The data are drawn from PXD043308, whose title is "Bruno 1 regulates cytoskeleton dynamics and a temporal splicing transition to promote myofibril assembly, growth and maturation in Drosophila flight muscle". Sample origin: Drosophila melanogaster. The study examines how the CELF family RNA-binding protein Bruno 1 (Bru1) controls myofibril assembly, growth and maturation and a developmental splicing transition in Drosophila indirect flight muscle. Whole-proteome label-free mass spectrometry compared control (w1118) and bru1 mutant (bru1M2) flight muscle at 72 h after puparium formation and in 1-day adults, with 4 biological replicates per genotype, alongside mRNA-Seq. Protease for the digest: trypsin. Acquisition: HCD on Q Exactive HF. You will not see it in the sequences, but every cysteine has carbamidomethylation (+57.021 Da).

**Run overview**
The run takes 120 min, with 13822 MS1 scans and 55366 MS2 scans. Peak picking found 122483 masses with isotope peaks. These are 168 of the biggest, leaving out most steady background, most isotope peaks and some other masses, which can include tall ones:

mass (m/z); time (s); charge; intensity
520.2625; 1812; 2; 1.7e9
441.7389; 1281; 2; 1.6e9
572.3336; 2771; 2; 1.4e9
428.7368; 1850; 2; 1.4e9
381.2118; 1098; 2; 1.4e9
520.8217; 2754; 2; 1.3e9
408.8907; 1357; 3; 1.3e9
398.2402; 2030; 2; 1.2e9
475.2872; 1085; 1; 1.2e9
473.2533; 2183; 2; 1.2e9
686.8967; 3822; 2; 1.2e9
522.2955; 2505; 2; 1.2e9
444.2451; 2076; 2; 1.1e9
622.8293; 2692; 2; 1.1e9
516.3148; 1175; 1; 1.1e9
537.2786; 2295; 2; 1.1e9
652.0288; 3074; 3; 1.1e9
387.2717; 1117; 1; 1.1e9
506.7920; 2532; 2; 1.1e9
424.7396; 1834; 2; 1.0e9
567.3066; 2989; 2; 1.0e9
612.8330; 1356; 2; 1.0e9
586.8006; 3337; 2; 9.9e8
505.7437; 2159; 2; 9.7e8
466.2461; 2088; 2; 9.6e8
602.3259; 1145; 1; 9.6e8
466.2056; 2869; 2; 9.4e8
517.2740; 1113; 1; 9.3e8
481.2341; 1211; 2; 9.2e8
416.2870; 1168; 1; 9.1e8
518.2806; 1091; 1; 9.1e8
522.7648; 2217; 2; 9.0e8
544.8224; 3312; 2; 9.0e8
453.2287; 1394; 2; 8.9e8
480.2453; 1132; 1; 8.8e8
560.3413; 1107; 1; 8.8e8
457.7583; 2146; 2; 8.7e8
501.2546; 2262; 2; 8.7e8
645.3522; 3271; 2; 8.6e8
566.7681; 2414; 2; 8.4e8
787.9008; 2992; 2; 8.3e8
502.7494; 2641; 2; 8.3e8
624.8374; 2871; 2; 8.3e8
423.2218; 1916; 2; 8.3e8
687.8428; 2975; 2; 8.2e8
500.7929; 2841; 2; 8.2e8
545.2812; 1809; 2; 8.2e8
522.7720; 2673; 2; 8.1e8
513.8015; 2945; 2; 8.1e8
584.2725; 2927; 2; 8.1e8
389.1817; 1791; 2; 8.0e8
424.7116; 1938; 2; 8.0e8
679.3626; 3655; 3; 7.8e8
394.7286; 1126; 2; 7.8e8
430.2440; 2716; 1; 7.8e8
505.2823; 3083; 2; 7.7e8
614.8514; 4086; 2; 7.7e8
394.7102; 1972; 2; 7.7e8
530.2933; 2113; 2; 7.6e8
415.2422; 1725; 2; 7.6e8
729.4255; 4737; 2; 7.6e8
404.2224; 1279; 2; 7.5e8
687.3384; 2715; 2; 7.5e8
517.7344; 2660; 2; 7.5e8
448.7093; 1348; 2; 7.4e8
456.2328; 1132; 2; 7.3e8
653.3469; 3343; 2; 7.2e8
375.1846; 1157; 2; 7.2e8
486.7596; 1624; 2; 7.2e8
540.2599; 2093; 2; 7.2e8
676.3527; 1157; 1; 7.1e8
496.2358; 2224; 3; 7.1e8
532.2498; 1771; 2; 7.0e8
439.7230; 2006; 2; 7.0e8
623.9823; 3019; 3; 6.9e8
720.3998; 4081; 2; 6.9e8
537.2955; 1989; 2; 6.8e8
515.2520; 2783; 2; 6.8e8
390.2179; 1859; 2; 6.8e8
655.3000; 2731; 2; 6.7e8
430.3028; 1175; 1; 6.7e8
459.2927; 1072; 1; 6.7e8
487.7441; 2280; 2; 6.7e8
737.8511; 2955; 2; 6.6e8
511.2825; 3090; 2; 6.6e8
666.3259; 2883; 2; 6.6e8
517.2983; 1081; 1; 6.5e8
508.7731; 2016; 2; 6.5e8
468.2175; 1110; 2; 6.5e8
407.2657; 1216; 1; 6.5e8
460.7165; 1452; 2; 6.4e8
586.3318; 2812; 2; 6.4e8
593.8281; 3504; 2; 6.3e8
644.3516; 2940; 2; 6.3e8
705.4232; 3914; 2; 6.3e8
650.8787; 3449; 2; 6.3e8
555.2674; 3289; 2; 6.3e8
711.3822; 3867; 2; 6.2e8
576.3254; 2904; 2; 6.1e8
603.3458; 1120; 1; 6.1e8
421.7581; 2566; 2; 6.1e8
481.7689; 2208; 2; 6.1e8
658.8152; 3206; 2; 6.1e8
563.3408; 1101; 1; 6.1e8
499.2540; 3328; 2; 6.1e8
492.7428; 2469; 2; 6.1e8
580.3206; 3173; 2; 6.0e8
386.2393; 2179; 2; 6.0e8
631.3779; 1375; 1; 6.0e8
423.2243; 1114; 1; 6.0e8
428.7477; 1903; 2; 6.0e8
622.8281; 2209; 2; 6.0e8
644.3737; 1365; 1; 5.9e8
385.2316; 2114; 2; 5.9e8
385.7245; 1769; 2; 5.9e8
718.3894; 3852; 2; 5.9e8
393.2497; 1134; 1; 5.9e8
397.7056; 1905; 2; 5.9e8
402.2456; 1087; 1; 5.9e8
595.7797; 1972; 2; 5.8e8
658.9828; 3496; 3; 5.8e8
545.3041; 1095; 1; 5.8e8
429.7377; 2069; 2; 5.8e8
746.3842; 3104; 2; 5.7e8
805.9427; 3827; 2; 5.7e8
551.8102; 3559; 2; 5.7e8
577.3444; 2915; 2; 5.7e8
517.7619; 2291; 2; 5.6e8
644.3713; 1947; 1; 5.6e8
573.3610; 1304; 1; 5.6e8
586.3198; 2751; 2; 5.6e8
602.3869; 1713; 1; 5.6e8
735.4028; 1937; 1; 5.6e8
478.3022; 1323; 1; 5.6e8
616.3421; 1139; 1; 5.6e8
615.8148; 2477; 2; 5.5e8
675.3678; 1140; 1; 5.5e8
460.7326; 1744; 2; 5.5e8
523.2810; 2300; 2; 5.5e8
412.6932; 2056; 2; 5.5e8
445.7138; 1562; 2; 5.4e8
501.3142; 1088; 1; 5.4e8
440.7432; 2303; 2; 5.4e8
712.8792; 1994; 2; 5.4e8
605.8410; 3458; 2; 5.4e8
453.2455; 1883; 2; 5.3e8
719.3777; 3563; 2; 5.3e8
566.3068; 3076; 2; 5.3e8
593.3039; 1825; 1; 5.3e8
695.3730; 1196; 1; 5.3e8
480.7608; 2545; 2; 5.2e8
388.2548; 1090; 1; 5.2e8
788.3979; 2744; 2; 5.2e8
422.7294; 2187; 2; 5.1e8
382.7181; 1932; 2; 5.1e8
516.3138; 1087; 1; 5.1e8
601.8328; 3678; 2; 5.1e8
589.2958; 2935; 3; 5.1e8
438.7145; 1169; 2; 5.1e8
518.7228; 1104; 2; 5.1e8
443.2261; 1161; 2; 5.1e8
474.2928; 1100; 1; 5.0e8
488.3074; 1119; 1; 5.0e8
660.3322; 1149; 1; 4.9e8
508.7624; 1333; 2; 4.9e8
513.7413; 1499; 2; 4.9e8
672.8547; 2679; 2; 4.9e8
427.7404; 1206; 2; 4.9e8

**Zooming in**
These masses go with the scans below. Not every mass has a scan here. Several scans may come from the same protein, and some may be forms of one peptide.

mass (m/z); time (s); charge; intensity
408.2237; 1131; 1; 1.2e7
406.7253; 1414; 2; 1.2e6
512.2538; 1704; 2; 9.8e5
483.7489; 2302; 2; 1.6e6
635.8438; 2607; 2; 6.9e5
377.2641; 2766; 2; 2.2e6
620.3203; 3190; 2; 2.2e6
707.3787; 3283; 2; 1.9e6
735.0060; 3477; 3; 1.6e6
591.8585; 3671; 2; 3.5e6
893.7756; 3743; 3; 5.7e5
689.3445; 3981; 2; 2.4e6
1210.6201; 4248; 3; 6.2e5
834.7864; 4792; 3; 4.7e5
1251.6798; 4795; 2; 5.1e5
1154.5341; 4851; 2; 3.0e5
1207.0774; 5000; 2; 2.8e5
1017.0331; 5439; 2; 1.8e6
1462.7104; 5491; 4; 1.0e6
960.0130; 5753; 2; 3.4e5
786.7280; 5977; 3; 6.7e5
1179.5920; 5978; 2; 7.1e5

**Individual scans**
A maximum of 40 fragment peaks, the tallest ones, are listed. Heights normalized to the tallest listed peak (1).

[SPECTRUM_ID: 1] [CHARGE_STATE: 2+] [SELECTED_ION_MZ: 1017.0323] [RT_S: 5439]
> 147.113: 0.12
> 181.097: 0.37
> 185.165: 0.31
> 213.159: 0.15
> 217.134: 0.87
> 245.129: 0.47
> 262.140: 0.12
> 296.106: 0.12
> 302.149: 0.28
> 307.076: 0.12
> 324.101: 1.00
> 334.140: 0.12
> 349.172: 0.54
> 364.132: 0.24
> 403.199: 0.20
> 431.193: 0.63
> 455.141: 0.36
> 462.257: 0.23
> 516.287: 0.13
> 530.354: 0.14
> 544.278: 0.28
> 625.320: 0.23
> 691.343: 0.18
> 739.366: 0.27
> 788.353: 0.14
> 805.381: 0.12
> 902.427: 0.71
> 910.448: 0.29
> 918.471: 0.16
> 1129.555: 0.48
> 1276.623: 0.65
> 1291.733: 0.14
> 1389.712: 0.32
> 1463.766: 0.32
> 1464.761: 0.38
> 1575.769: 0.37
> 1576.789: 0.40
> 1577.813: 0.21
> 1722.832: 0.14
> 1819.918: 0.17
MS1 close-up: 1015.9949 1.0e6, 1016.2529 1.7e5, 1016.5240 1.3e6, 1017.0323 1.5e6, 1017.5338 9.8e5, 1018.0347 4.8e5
Assignment: VIPFGELFNIYNYISDK as its M+1 isotope - confident, 99%
Ion assignments: 147.113 (y1) | 185.165 (a2) | 213.159 (b2) | 217.134 (internal PF-CO) | 245.129 (internal PF) | 262.140 (y2) | 302.149 (internal PFG) | 334.140 (internal FGE) | 349.172 (y3) | 431.193 (internal PFGE) | 462.257 (y4) | 544.278 (internal PFGEL) | 625.320 (y5) | 691.343 (internal PFGELF) | 739.366 (y6) | 902.427 (y7) | 910.448 (y15^2) | 1129.555 (y9) | 1276.623 (y10) | 1389.712 (y11) | 1575.769 (y13) | 1722.832 (y14)

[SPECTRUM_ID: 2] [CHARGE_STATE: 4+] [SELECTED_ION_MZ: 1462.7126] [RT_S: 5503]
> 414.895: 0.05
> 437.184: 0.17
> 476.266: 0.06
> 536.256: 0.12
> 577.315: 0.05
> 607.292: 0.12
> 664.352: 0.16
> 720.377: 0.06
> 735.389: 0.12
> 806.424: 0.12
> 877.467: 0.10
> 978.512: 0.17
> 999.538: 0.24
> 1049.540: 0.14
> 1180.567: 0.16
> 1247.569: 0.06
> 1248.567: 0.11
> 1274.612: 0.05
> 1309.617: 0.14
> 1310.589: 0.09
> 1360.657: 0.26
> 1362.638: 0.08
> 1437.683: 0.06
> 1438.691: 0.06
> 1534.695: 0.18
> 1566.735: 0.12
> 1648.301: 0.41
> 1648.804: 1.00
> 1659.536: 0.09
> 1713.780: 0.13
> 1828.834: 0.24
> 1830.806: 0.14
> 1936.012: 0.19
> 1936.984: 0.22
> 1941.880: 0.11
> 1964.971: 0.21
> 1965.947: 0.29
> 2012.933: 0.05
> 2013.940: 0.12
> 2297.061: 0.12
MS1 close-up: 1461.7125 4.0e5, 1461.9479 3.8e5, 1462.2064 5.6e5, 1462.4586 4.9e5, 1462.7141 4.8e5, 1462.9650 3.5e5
Assignment: not identified

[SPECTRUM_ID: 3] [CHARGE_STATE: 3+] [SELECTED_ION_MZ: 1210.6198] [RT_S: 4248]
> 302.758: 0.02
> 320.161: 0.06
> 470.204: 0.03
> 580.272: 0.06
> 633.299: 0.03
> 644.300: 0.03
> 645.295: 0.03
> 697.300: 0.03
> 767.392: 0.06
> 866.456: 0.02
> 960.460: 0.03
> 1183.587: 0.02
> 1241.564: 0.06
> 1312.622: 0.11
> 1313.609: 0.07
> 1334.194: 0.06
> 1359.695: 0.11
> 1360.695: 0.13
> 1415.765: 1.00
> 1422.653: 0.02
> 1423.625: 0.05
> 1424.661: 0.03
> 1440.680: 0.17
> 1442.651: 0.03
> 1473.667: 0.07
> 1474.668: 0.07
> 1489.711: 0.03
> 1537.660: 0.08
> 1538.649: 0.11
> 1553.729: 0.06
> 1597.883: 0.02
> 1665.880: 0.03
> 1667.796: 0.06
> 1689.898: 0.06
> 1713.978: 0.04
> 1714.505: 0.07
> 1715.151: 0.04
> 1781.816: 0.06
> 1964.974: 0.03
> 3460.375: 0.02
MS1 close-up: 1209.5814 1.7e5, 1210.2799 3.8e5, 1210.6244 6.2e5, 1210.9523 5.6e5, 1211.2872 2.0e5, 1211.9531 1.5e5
Assignment: no reliable match

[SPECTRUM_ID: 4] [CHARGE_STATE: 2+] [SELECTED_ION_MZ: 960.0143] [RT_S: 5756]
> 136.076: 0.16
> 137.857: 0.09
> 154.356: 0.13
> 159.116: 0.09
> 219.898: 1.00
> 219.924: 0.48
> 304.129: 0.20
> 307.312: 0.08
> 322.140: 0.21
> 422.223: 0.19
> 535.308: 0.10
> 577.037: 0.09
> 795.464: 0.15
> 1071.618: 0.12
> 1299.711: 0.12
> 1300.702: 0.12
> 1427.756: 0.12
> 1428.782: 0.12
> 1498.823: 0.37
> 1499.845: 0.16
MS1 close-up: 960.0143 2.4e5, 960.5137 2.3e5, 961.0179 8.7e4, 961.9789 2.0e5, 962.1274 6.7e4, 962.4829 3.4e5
Assignment: YGTVAQDLLYFLLSSTK - confident, 99%
Ion assignments: 136.076 (imm. Y) | 304.129 (b3-H2O) | 322.140 (b3) | 422.223 (y4) | 535.308 (y5) | 795.464 (y7) | 1071.618 (y9) | 1299.711 (y11) | 1427.756 (y12) | 1498.823 (y13)

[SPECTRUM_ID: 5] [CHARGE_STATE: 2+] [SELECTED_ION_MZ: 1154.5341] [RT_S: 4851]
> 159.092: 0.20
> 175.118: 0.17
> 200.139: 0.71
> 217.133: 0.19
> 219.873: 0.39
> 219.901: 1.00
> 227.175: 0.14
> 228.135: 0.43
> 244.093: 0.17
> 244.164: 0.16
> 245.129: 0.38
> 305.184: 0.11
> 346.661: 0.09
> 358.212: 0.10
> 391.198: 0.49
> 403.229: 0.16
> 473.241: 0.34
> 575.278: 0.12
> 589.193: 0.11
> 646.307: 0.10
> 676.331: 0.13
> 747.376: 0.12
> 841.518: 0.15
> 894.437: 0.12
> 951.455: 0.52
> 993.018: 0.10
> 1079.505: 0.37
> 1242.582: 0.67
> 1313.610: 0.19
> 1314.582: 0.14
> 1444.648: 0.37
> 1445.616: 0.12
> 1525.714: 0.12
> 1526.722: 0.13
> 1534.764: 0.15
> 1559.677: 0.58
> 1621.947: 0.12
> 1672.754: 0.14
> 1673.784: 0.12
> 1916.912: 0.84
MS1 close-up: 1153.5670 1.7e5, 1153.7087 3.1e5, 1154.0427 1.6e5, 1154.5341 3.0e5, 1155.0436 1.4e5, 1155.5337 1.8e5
Assignment: none found

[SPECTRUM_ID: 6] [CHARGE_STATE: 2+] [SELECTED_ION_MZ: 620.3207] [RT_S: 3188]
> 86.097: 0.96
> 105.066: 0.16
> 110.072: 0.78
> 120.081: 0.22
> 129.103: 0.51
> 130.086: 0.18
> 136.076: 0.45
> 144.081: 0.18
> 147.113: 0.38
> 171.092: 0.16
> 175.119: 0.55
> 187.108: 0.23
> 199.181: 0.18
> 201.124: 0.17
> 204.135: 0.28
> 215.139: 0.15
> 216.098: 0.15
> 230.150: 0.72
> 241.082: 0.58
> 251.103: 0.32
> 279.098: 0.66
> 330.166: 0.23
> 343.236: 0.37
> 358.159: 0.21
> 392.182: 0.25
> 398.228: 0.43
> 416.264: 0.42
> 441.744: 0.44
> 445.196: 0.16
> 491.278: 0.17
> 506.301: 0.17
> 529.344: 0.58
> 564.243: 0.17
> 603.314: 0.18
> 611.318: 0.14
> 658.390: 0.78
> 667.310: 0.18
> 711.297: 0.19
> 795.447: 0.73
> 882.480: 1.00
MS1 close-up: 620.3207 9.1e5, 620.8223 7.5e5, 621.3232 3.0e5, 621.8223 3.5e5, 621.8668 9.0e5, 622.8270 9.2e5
Assignment: [+42.0106]-TDVSHELGALR - confident, 99%
Ion assignments: 86.097 (imm. L/I) | 110.072 (imm. H) | 175.119 (y1) | 187.108 (internal VS) | 241.082 (b2-H2O) | 330.166 (a3) | 358.159 (b3) | 398.228 (y7^2) | 416.264 (y4) | 441.744 (y8^2) | 445.196 (b4) | 491.278 (y9^2) | 529.344 (y5) | 564.243 (b5-H2O) | 611.318 (precursor-H2O^2) | 658.390 (y6) | 711.297 (b6) | 795.447 (y7) | 882.480 (y8)

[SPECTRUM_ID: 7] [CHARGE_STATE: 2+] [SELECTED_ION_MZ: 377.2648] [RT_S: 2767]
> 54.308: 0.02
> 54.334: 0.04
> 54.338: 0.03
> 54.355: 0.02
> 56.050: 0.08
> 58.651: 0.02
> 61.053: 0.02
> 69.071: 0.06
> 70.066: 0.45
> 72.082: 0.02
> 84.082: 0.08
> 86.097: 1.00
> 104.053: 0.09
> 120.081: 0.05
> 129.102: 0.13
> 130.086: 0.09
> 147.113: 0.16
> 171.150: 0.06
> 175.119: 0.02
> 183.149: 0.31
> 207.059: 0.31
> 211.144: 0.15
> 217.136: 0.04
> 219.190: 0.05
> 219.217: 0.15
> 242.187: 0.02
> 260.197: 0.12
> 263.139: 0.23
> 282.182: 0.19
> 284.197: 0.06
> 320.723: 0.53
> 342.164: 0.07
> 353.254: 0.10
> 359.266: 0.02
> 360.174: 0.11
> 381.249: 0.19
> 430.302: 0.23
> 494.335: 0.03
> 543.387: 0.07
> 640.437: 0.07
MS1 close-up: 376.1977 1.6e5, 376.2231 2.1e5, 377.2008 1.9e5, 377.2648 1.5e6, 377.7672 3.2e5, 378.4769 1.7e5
Assignment: IPIAVLK - confident, 99%
Ion assignments: 70.066 (imm. P) | 72.082 (imm. V) | 84.082 (imm. K-NH3) | 86.097 (imm. L/I) | 129.102 (y1-H2O) | 130.086 (y1-NH3) | 147.113 (y1) | 183.149 (a2) | 211.144 (b2) | 242.187 (y2-H2O) | 260.197 (y2) | 282.182 (internal PIA) | 284.197 (internal IAV) | 320.723 (y6^2) | 359.266 (y3) | 381.249 (internal PIAV) | 430.302 (y4) | 494.335 (b5) | 543.387 (y5) | 640.437 (y6)

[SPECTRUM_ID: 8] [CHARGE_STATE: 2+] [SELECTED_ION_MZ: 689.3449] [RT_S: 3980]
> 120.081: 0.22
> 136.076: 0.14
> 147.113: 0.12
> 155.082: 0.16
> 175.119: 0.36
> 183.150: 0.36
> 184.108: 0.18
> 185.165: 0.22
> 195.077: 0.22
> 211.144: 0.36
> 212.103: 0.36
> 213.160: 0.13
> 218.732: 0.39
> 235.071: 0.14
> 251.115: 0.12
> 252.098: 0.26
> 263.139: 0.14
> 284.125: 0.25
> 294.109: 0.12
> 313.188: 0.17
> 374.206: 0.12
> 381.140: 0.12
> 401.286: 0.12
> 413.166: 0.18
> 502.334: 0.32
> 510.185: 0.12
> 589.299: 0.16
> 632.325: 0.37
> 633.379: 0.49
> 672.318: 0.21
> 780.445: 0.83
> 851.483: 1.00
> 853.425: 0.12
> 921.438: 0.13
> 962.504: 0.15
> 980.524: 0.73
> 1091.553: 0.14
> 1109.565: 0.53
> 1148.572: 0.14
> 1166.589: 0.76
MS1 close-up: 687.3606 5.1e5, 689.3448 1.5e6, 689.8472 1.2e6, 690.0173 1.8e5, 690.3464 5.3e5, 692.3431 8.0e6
Assignment: NPGEEAFMTLLR - confident, 99%
Ion assignments: 120.081 (imm. F) | 155.082 (internal PG) | 175.119 (y1) | 184.108 (a2) | 195.077 (b2-NH3) | 212.103 (b2) | 251.115 (b3-H2O) | 252.098 (b3-NH3) | 284.125 (internal PGE) | 381.140 (b4-NH3) | 401.286 (y3) | 413.166 (internal PGEE) | 502.334 (y4) | 510.185 (b5-NH3) | 632.325 (y11^2) | 633.379 (y5) | 780.445 (y6) | 851.483 (y7) | 980.524 (y8) | 1091.553 (y9-H2O) | 1109.565 (y9) | 1148.572 (y10-H2O) | 1166.589 (y10)

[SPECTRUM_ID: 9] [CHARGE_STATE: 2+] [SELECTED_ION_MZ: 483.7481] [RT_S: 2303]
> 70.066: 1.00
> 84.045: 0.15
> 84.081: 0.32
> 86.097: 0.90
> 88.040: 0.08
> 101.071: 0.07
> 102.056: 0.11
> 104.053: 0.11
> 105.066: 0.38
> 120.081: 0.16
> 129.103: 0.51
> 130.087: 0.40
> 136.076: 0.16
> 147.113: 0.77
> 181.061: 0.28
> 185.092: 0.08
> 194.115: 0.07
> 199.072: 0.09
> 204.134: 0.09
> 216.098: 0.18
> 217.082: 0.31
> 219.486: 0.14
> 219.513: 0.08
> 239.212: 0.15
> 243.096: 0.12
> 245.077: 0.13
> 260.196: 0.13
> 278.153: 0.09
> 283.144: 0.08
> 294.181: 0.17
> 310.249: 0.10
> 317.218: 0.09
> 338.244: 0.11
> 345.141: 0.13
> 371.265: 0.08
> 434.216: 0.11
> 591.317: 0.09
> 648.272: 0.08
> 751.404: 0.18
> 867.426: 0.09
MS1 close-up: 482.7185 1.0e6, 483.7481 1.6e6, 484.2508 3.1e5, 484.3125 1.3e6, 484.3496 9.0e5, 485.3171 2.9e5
Assignment: SQTDQLFK - probable, 90%
Ion assignments: 84.045 (imm. Q-NH3) | 84.081 (imm. K-NH3) | 86.097 (imm. L/I) | 88.040 (imm. D) | 101.071 (imm. Q) | 120.081 (imm. F) | 129.103 (y1-H2O) | 130.087 (y1-NH3) | 147.113 (y1) | 199.072 (b2-NH3) | 216.098 (b2) | 294.181 (y2) | 345.141 (internal QTD) | 751.404 (y6)

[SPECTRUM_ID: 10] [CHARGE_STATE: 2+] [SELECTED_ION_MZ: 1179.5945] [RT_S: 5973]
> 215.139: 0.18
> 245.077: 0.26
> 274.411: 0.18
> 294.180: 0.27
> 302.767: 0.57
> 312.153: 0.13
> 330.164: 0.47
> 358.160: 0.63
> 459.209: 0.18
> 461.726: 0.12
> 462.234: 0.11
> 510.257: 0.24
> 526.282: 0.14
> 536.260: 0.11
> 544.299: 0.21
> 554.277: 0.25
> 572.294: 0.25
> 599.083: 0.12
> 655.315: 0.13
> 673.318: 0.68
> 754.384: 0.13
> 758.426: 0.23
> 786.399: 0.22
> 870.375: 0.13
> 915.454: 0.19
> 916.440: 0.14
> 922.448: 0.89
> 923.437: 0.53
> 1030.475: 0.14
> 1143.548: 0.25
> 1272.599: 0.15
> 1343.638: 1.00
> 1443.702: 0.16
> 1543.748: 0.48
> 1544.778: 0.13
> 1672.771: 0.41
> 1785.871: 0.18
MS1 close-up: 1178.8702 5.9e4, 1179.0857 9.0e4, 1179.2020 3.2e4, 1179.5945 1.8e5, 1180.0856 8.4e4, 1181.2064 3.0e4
Assignment: TLDELLETVAELDEIYTDFK as its M+1 isotope - confident, 99%
Ion assignments: 215.139 (b2) | 245.077 (internal DE) | 294.180 (y2) | 312.153 (b3-H2O) | 330.164 (b3) | 358.160 (internal LDE) | 459.209 (b4) | 510.257 (y4) | 544.299 (a5) | 554.277 (b5-H2O) | 572.294 (b5) | 655.315 (y5-H2O) | 673.318 (y5) | 786.399 (y6) | 915.454 (b8) | 1030.475 (y8) | 1143.548 (y9) | 1272.599 (y10) | 1343.638 (y11) | 1543.748 (y13) | 1672.771 (y14) | 1785.871 (y15)

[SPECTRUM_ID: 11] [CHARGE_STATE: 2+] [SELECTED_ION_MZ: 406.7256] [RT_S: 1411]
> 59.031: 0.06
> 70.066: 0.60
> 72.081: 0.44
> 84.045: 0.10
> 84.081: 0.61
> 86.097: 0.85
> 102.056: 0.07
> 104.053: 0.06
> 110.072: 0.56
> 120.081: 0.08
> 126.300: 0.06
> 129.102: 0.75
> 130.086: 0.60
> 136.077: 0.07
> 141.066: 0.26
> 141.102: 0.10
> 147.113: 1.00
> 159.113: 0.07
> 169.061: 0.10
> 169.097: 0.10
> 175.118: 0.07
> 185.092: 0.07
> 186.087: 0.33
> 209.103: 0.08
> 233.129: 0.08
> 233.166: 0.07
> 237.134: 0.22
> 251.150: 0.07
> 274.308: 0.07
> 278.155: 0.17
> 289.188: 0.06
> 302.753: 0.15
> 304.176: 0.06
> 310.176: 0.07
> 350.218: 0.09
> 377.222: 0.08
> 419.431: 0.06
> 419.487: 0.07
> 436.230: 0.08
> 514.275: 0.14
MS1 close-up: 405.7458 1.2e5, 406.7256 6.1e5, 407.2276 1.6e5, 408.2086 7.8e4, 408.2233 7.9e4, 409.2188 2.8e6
Assignment: ANIHVMK - confident, 98%
Ion assignments: 72.081 (imm. V) | 84.081 (imm. K-NH3) | 86.097 (imm. L/I) | 104.053 (imm. M) | 110.072 (imm. H) | 129.102 (y1-H2O) | 130.086 (y1-NH3) | 147.113 (y1) | 169.061 (b2-NH3) | 186.087 (b2) | 237.134 (internal HV) | 251.150 (internal IH) | 278.155 (y2) | 350.218 (internal IHV) | 377.222 (y3) | 436.230 (b4)

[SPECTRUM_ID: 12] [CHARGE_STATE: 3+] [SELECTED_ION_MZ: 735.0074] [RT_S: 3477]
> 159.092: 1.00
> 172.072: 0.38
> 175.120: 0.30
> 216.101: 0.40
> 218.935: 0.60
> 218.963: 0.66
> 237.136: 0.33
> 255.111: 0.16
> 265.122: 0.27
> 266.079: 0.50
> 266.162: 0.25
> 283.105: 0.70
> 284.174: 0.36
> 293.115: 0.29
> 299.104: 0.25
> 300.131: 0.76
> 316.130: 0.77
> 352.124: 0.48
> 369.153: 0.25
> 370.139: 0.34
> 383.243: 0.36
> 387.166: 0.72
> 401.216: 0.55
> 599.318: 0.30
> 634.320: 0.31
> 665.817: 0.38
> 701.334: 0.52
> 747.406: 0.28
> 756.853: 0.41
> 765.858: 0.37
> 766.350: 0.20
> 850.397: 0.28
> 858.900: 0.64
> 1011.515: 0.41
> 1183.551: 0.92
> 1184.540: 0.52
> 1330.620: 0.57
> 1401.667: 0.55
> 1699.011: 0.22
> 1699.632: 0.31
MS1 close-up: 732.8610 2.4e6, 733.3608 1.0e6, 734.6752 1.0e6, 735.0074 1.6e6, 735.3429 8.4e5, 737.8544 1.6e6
Assignment: NGQSVWEAFGDFQHTDVHK as its M+1 isotope - confident, 99%
Ion assignments: 159.092 (imm. W) | 172.072 (b2) | 216.101 (internal QS) | 237.136 (internal VH) | 266.162 (y2-H2O) | 283.105 (b3-NH3) | 284.174 (y2) | 300.131 (b3) | 316.130 (internal WE) | 369.153 (b4-H2O) | 370.139 (b4-NH3) | 383.243 (y3) | 387.166 (b4) | 599.318 (y5) | 665.817 (y11^2) | 701.334 (y12^2) | 756.853 (y13-H2O^2) | 765.858 (y13^2) | 858.900 (y14^2) | 1011.515 (y8) | 1183.551 (y10) | 1330.620 (y11) | 1401.667 (y12)

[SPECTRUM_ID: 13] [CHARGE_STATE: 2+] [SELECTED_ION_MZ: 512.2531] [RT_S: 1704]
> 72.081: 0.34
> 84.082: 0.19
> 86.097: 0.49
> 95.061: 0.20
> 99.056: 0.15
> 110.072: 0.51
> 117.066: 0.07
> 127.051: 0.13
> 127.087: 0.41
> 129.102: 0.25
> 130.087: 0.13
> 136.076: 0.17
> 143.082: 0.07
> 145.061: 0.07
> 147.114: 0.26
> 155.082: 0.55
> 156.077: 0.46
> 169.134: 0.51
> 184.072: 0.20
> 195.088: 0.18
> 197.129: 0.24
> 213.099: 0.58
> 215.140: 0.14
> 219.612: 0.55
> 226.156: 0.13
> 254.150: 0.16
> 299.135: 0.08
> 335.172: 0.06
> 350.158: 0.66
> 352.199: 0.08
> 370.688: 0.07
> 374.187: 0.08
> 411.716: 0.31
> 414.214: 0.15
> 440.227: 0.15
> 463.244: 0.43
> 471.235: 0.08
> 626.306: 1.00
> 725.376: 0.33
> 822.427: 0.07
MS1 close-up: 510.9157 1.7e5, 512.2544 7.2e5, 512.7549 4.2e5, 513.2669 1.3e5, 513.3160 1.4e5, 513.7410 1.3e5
Assignment: GSGPVYIHGH - confident, 99%
Ion assignments: 72.081 (imm. V) | 86.097 (imm. L/I) | 110.072 (imm. H) | 117.066 (a2) | 127.051 (b2-H2O) | 127.087 (internal GP-CO) | 136.076 (imm. Y) | 145.061 (b2) | 155.082 (internal GP) | 156.077 (y1) | 169.134 (internal PV-CO) | 184.072 (b3-H2O) | 195.088 (y2-H2O) | 197.129 (internal PV) | 213.099 (y2) | 254.150 (internal GPV) | 299.135 (b4) | 350.158 (y3) | 411.716 (y7^2) | 414.214 (internal YIH) | 440.227 (y8^2) | 463.244 (y4) | 471.235 (internal YIHG) | 626.306 (y5) | 725.376 (y6) | 822.427 (y7)

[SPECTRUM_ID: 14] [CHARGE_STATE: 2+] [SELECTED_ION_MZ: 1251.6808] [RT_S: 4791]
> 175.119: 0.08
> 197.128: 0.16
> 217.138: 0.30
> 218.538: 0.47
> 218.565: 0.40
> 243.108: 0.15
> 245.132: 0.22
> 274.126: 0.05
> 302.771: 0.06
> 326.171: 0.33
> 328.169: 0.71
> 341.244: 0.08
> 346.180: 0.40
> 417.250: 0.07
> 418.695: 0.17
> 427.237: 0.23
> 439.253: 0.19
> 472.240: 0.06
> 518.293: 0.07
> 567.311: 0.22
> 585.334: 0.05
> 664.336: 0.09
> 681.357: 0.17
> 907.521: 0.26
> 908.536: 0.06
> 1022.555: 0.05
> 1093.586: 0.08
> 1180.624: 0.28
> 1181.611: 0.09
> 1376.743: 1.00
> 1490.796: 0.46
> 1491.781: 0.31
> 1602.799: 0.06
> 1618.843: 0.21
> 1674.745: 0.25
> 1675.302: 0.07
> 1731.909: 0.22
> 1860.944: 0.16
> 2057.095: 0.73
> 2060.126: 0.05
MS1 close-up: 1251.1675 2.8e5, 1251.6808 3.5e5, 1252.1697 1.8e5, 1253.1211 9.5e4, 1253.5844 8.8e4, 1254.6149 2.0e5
Assignment: MITVPVELQNPVSADYLLTLER as its M+1 isotope - confident, 99%
Ion assignments: 175.119 (y1) | 197.128 (internal VP) | 217.138 (a2) | 243.108 (internal QN) | 245.132 (b2) | 326.171 (internal PVE) | 328.169 (b3-H2O) | 346.180 (b3) | 417.250 (y3) | 427.237 (b4-H2O) | 439.253 (internal PVEL) | 518.293 (y4) | 567.311 (internal PVELQ) | 681.357 (internal PVELQN) | 907.521 (y7) | 1022.555 (y8) | 1093.586 (y9) | 1180.624 (y10) | 1376.743 (y12) | 1490.796 (y13) | 1618.843 (y14) | 1731.909 (y15) | 2057.095 (y18)

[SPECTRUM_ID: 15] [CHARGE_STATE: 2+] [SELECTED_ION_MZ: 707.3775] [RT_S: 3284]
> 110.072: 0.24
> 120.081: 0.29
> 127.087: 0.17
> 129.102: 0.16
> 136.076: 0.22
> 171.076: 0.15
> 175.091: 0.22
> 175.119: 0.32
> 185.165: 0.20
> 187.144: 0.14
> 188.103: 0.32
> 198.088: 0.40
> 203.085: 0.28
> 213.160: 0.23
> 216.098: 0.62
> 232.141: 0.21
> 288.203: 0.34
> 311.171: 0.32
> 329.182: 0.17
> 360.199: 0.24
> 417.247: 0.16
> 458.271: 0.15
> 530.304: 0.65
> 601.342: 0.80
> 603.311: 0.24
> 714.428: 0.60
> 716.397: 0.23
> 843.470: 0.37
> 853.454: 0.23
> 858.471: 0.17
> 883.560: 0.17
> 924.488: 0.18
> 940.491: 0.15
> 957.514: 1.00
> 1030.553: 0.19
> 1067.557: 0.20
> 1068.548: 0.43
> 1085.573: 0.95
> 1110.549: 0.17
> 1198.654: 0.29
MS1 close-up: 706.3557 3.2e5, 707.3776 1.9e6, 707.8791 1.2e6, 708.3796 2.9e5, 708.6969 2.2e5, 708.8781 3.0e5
Assignment: NTIQNELAGLQGR - confident, 99%
Ion assignments: 175.119 (y1) | 188.103 (a2) | 198.088 (b2-H2O) | 216.098 (b2) | 232.141 (y2) | 311.171 (b3-H2O) | 329.182 (b3) | 360.199 (y3) | 530.304 (y5) | 601.342 (y6) | 714.428 (y7) | 843.470 (y8) | 940.491 (y9-NH3) | 957.514 (y9) | 1067.557 (y10-H2O) | 1068.548 (y10-NH3) | 1085.573 (y10) | 1198.654 (y11)

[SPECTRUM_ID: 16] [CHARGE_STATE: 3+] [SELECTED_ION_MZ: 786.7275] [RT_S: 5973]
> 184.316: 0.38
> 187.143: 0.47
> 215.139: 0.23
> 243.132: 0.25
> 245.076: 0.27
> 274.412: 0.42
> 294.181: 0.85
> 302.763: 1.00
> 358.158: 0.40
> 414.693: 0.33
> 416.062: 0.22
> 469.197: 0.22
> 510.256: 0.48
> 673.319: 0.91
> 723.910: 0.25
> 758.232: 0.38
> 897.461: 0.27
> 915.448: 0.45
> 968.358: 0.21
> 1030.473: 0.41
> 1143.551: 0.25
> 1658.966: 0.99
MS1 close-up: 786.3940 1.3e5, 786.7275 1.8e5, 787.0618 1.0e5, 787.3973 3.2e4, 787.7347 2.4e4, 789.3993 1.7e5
Assignment: TLDELLETVAELDEIYTDFK as its M+1 isotope - probable, 90%
Ion assignments: 187.143 (a2) | 215.139 (b2) | 243.132 (internal EL) | 245.076 (internal DE) | 294.181 (y2) | 358.158 (internal LDE) | 510.256 (y4) | 673.319 (y5) | 897.461 (b8-H2O) | 915.448 (y7) | 1030.473 (y8) | 1143.551 (y9)

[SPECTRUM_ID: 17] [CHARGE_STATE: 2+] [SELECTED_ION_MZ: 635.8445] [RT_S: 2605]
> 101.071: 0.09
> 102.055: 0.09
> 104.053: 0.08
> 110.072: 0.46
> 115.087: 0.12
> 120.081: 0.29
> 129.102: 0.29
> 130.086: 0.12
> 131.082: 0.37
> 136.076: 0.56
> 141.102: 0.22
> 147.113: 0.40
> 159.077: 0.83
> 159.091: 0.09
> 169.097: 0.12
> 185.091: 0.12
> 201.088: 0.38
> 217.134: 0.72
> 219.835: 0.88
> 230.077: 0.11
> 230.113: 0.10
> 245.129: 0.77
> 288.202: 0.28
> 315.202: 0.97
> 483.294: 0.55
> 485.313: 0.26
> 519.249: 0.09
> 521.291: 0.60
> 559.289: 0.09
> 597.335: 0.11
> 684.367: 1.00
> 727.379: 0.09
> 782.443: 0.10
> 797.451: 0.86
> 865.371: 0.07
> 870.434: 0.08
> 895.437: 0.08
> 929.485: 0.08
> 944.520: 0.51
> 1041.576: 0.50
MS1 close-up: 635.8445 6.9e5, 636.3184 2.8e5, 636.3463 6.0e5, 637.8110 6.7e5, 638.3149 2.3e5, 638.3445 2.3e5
Assignment: SAAPFISNPAPAK - confident, 99%
Ion assignments: 120.081 (imm. F) | 129.102 (y1-H2O) | 130.086 (y1-NH3) | 131.082 (a2) | 141.102 (internal AP-CO) | 147.113 (y1) | 159.077 (b2) | 169.097 (internal AP) | 217.134 (internal PF-CO) | 230.113 (b3) | 245.129 (internal PF) | 315.202 (y3) | 483.294 (y5) | 521.291 (y10^2) | 559.289 (internal PFISN) | 597.335 (y6) | 684.367 (y7) | 797.451 (y8) | 944.520 (y9) | 1041.576 (y10)

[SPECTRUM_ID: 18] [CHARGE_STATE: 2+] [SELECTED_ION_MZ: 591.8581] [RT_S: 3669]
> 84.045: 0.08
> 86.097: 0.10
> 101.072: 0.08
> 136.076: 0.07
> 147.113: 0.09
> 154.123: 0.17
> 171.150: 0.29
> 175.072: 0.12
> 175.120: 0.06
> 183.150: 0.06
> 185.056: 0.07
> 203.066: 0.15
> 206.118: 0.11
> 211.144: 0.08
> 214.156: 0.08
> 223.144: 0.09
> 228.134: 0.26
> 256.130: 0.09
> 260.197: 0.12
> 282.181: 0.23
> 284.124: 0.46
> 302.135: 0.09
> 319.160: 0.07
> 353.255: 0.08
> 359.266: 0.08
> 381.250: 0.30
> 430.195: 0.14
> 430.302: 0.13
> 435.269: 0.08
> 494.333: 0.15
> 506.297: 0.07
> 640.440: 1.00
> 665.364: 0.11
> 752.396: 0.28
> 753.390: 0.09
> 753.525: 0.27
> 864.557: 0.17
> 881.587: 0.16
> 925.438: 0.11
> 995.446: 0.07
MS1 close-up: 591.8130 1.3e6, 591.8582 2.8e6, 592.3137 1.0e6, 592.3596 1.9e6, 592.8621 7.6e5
Relative to scan 7, this peptide measures about 429.19 Da heavier. The peaks in common include scan 7's y1, y2, y3, y4 and y6.
Assignment: DSVQIPIAVLK - confident, 99%
Ion assignments: 84.045 (imm. Q-NH3) | 86.097 (imm. L/I) | 101.072 (imm. Q) | 147.113 (y1) | 175.072 (a2) | 183.150 (internal IP-CO) | 185.056 (b2-H2O) | 203.066 (b2) | 211.144 (internal IP) | 228.134 (internal VQ) | 260.197 (y2) | 282.181 (internal PIA) | 284.124 (b3-H2O) | 302.135 (b3) | 359.266 (y3) | 381.250 (internal PIAV) | 430.195 (b4) | 430.302 (y4) | 494.333 (internal PIAVL) | 640.440 (y6) | 753.525 (y7) | 864.557 (y8-NH3) | 881.587 (y8)

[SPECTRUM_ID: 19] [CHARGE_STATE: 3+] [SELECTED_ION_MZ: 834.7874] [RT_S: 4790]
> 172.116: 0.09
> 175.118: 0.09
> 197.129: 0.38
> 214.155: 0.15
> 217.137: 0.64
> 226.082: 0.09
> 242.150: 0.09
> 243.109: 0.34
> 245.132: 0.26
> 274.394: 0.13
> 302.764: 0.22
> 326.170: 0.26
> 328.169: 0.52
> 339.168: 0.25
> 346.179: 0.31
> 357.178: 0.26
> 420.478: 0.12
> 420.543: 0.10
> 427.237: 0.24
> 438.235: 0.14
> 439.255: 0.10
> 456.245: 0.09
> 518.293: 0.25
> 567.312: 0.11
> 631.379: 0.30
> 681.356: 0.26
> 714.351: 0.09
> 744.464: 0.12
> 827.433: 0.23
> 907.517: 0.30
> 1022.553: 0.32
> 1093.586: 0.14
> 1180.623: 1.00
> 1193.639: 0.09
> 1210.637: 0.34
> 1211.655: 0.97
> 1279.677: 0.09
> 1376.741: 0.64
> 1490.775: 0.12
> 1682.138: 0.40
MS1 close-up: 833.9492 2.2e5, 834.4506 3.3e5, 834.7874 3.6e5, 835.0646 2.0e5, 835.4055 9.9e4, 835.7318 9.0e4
Assignment: MITVPVELQNPVSADYLLTLER as its M+1 isotope - confident, 98%
Ion assignments: 175.118 (y1) | 197.129 (internal VP) | 214.155 (internal LQ-CO) | 217.137 (a2) | 242.150 (internal LQ) | 243.109 (internal QN) | 245.132 (b2) | 326.170 (internal PVE) | 328.169 (b3-H2O) | 346.179 (b3) | 427.237 (b4-H2O) | 439.255 (internal PVEL) | 518.293 (y4) | 567.312 (internal PVELQ) | 631.379 (y5) | 681.356 (internal PVELQN) | 744.464 (y6) | 907.517 (y7) | 1022.553 (y8) | 1093.586 (y9) | 1180.623 (y10) | 1279.677 (y11) | 1376.741 (y12) | 1490.775 (y13)

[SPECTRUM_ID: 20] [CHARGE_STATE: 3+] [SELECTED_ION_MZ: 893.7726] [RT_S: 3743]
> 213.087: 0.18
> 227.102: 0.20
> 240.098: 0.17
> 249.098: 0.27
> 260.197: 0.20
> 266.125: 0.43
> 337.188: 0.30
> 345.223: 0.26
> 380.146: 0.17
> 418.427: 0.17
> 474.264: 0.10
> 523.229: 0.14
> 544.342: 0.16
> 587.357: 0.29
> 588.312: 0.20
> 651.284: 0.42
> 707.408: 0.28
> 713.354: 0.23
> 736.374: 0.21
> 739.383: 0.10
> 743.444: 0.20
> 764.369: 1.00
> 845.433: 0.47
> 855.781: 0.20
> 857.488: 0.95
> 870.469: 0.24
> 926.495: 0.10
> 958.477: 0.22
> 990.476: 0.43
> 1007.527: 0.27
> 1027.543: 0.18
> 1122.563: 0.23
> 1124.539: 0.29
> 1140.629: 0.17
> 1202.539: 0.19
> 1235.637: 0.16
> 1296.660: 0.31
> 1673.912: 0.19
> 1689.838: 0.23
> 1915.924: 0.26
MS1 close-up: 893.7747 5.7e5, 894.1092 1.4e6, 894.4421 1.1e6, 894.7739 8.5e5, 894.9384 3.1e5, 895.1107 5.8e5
Assignment: HQEQQLPEPDLELDHYYGLNLK - confident, 99%
Ion assignments: 213.087 (internal PD) | 227.102 (internal PE) | 249.098 (b2-NH3) | 260.197 (y2) | 266.125 (b2) | 523.229 (b4) | 544.342 (y5) | 651.284 (b5) | 707.408 (y6) | 736.374 (a6) | 739.383 (y12^2) | 764.369 (b6) | 845.433 (y14^2) | 870.469 (y7) | 958.477 (y16^2) | 990.476 (b8) | 1007.527 (y8) | 1122.563 (y9) | 1202.539 (b10) | 1235.637 (y10) | 1689.838 (y14) | 1915.924 (y16)

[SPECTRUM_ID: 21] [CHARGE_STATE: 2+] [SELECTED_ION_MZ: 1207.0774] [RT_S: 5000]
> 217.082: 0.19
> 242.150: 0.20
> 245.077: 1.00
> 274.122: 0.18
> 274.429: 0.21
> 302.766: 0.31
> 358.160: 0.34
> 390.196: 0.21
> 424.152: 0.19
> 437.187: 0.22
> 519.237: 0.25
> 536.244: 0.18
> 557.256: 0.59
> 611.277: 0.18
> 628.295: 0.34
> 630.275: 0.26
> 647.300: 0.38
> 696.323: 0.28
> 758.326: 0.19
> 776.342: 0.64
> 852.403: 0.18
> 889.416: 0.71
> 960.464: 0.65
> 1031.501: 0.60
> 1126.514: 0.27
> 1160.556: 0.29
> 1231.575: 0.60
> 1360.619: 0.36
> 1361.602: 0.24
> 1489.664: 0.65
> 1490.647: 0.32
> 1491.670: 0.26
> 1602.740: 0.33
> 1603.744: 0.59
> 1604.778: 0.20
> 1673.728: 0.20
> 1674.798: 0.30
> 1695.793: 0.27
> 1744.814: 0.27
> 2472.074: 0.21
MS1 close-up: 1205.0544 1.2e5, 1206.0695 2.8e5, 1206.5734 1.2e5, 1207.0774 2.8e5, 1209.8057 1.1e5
Assignment: not identified

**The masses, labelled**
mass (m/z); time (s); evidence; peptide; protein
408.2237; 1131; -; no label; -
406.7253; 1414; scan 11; ANIHVMK; EG:152A3.3
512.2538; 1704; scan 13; GSGPVYIHGH; Nlp
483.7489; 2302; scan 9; SQTDQLFK; Pdk
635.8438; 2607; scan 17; SAAPFISNPAPAK; dl
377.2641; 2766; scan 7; IPIAVLK; Nlp
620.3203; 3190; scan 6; [+42.0106]-TDVSHELGALR; EG:152A3.3
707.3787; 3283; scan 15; NTIQNELAGLQGR; dl
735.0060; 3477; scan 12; NGQSVWEAFGDFQHTDVHK as its M+1 isotope; dl
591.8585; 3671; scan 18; DSVQIPIAVLK; Nlp
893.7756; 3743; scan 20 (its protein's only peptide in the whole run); HQEQQLPEPDLELDHYYGLNLK; Mitochondrial assembly of ribosomal large subunit protein 1 (Q9W0F9) (rests on one peptide)
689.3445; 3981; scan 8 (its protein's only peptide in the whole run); NPGEEAFMTLLR; Timm29 (rests on one peptide)
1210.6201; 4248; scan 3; no label; -
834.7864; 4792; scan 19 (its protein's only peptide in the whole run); MITVPVELQNPVSADYLLTLER as its M+1 isotope; Timm29 (rests on one peptide)
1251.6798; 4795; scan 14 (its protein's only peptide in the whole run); MITVPVELQNPVSADYLLTLER as its M+1 isotope; Timm29 (rests on one peptide)
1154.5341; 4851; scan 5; no label; -
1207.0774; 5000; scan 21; no label; -
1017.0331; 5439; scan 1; VIPFGELFNIYNYISDK as its M+1 isotope; EG:152A3.3
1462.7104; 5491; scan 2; no label; -
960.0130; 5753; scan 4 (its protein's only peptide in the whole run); YGTVAQDLLYFLLSSTK; GH10454p (Q961Q8) (rests on one peptide)
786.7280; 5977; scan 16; TLDELLETVAELDEIYTDFK as its M+1 isotope; dl
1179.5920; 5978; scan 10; TLDELLETVAELDEIYTDFK as its M+1 isotope; dl

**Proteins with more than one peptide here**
- Scans 1, 6 and 11: 3 peptides of EG:152A3.3 protein (EG:152A3.3, O46052). These scans cover residues 2-12, 76-82 and 106-122 of its 371 residues.
- Scans 7, 13 and 18: 3 peptides of Nucleoplasmin-like protein (Nlp, Q27415). These scans cover residues 58-68 and 93-102 of its 152 residues.
- Scans 8, 14 and 19: 2 peptides of RE03721p (Timm29, Q9W4R8). These scans cover residues 81-92 and 98-119 of its 191 residues.
- Scans 10, 12, 15, 16 and 17: 4 peptides of Embryonic polarity protein dorsal (dl, P15330). These scans cover residues 264-282, 571-590, 598-610 and 813-825 of its 999 residues.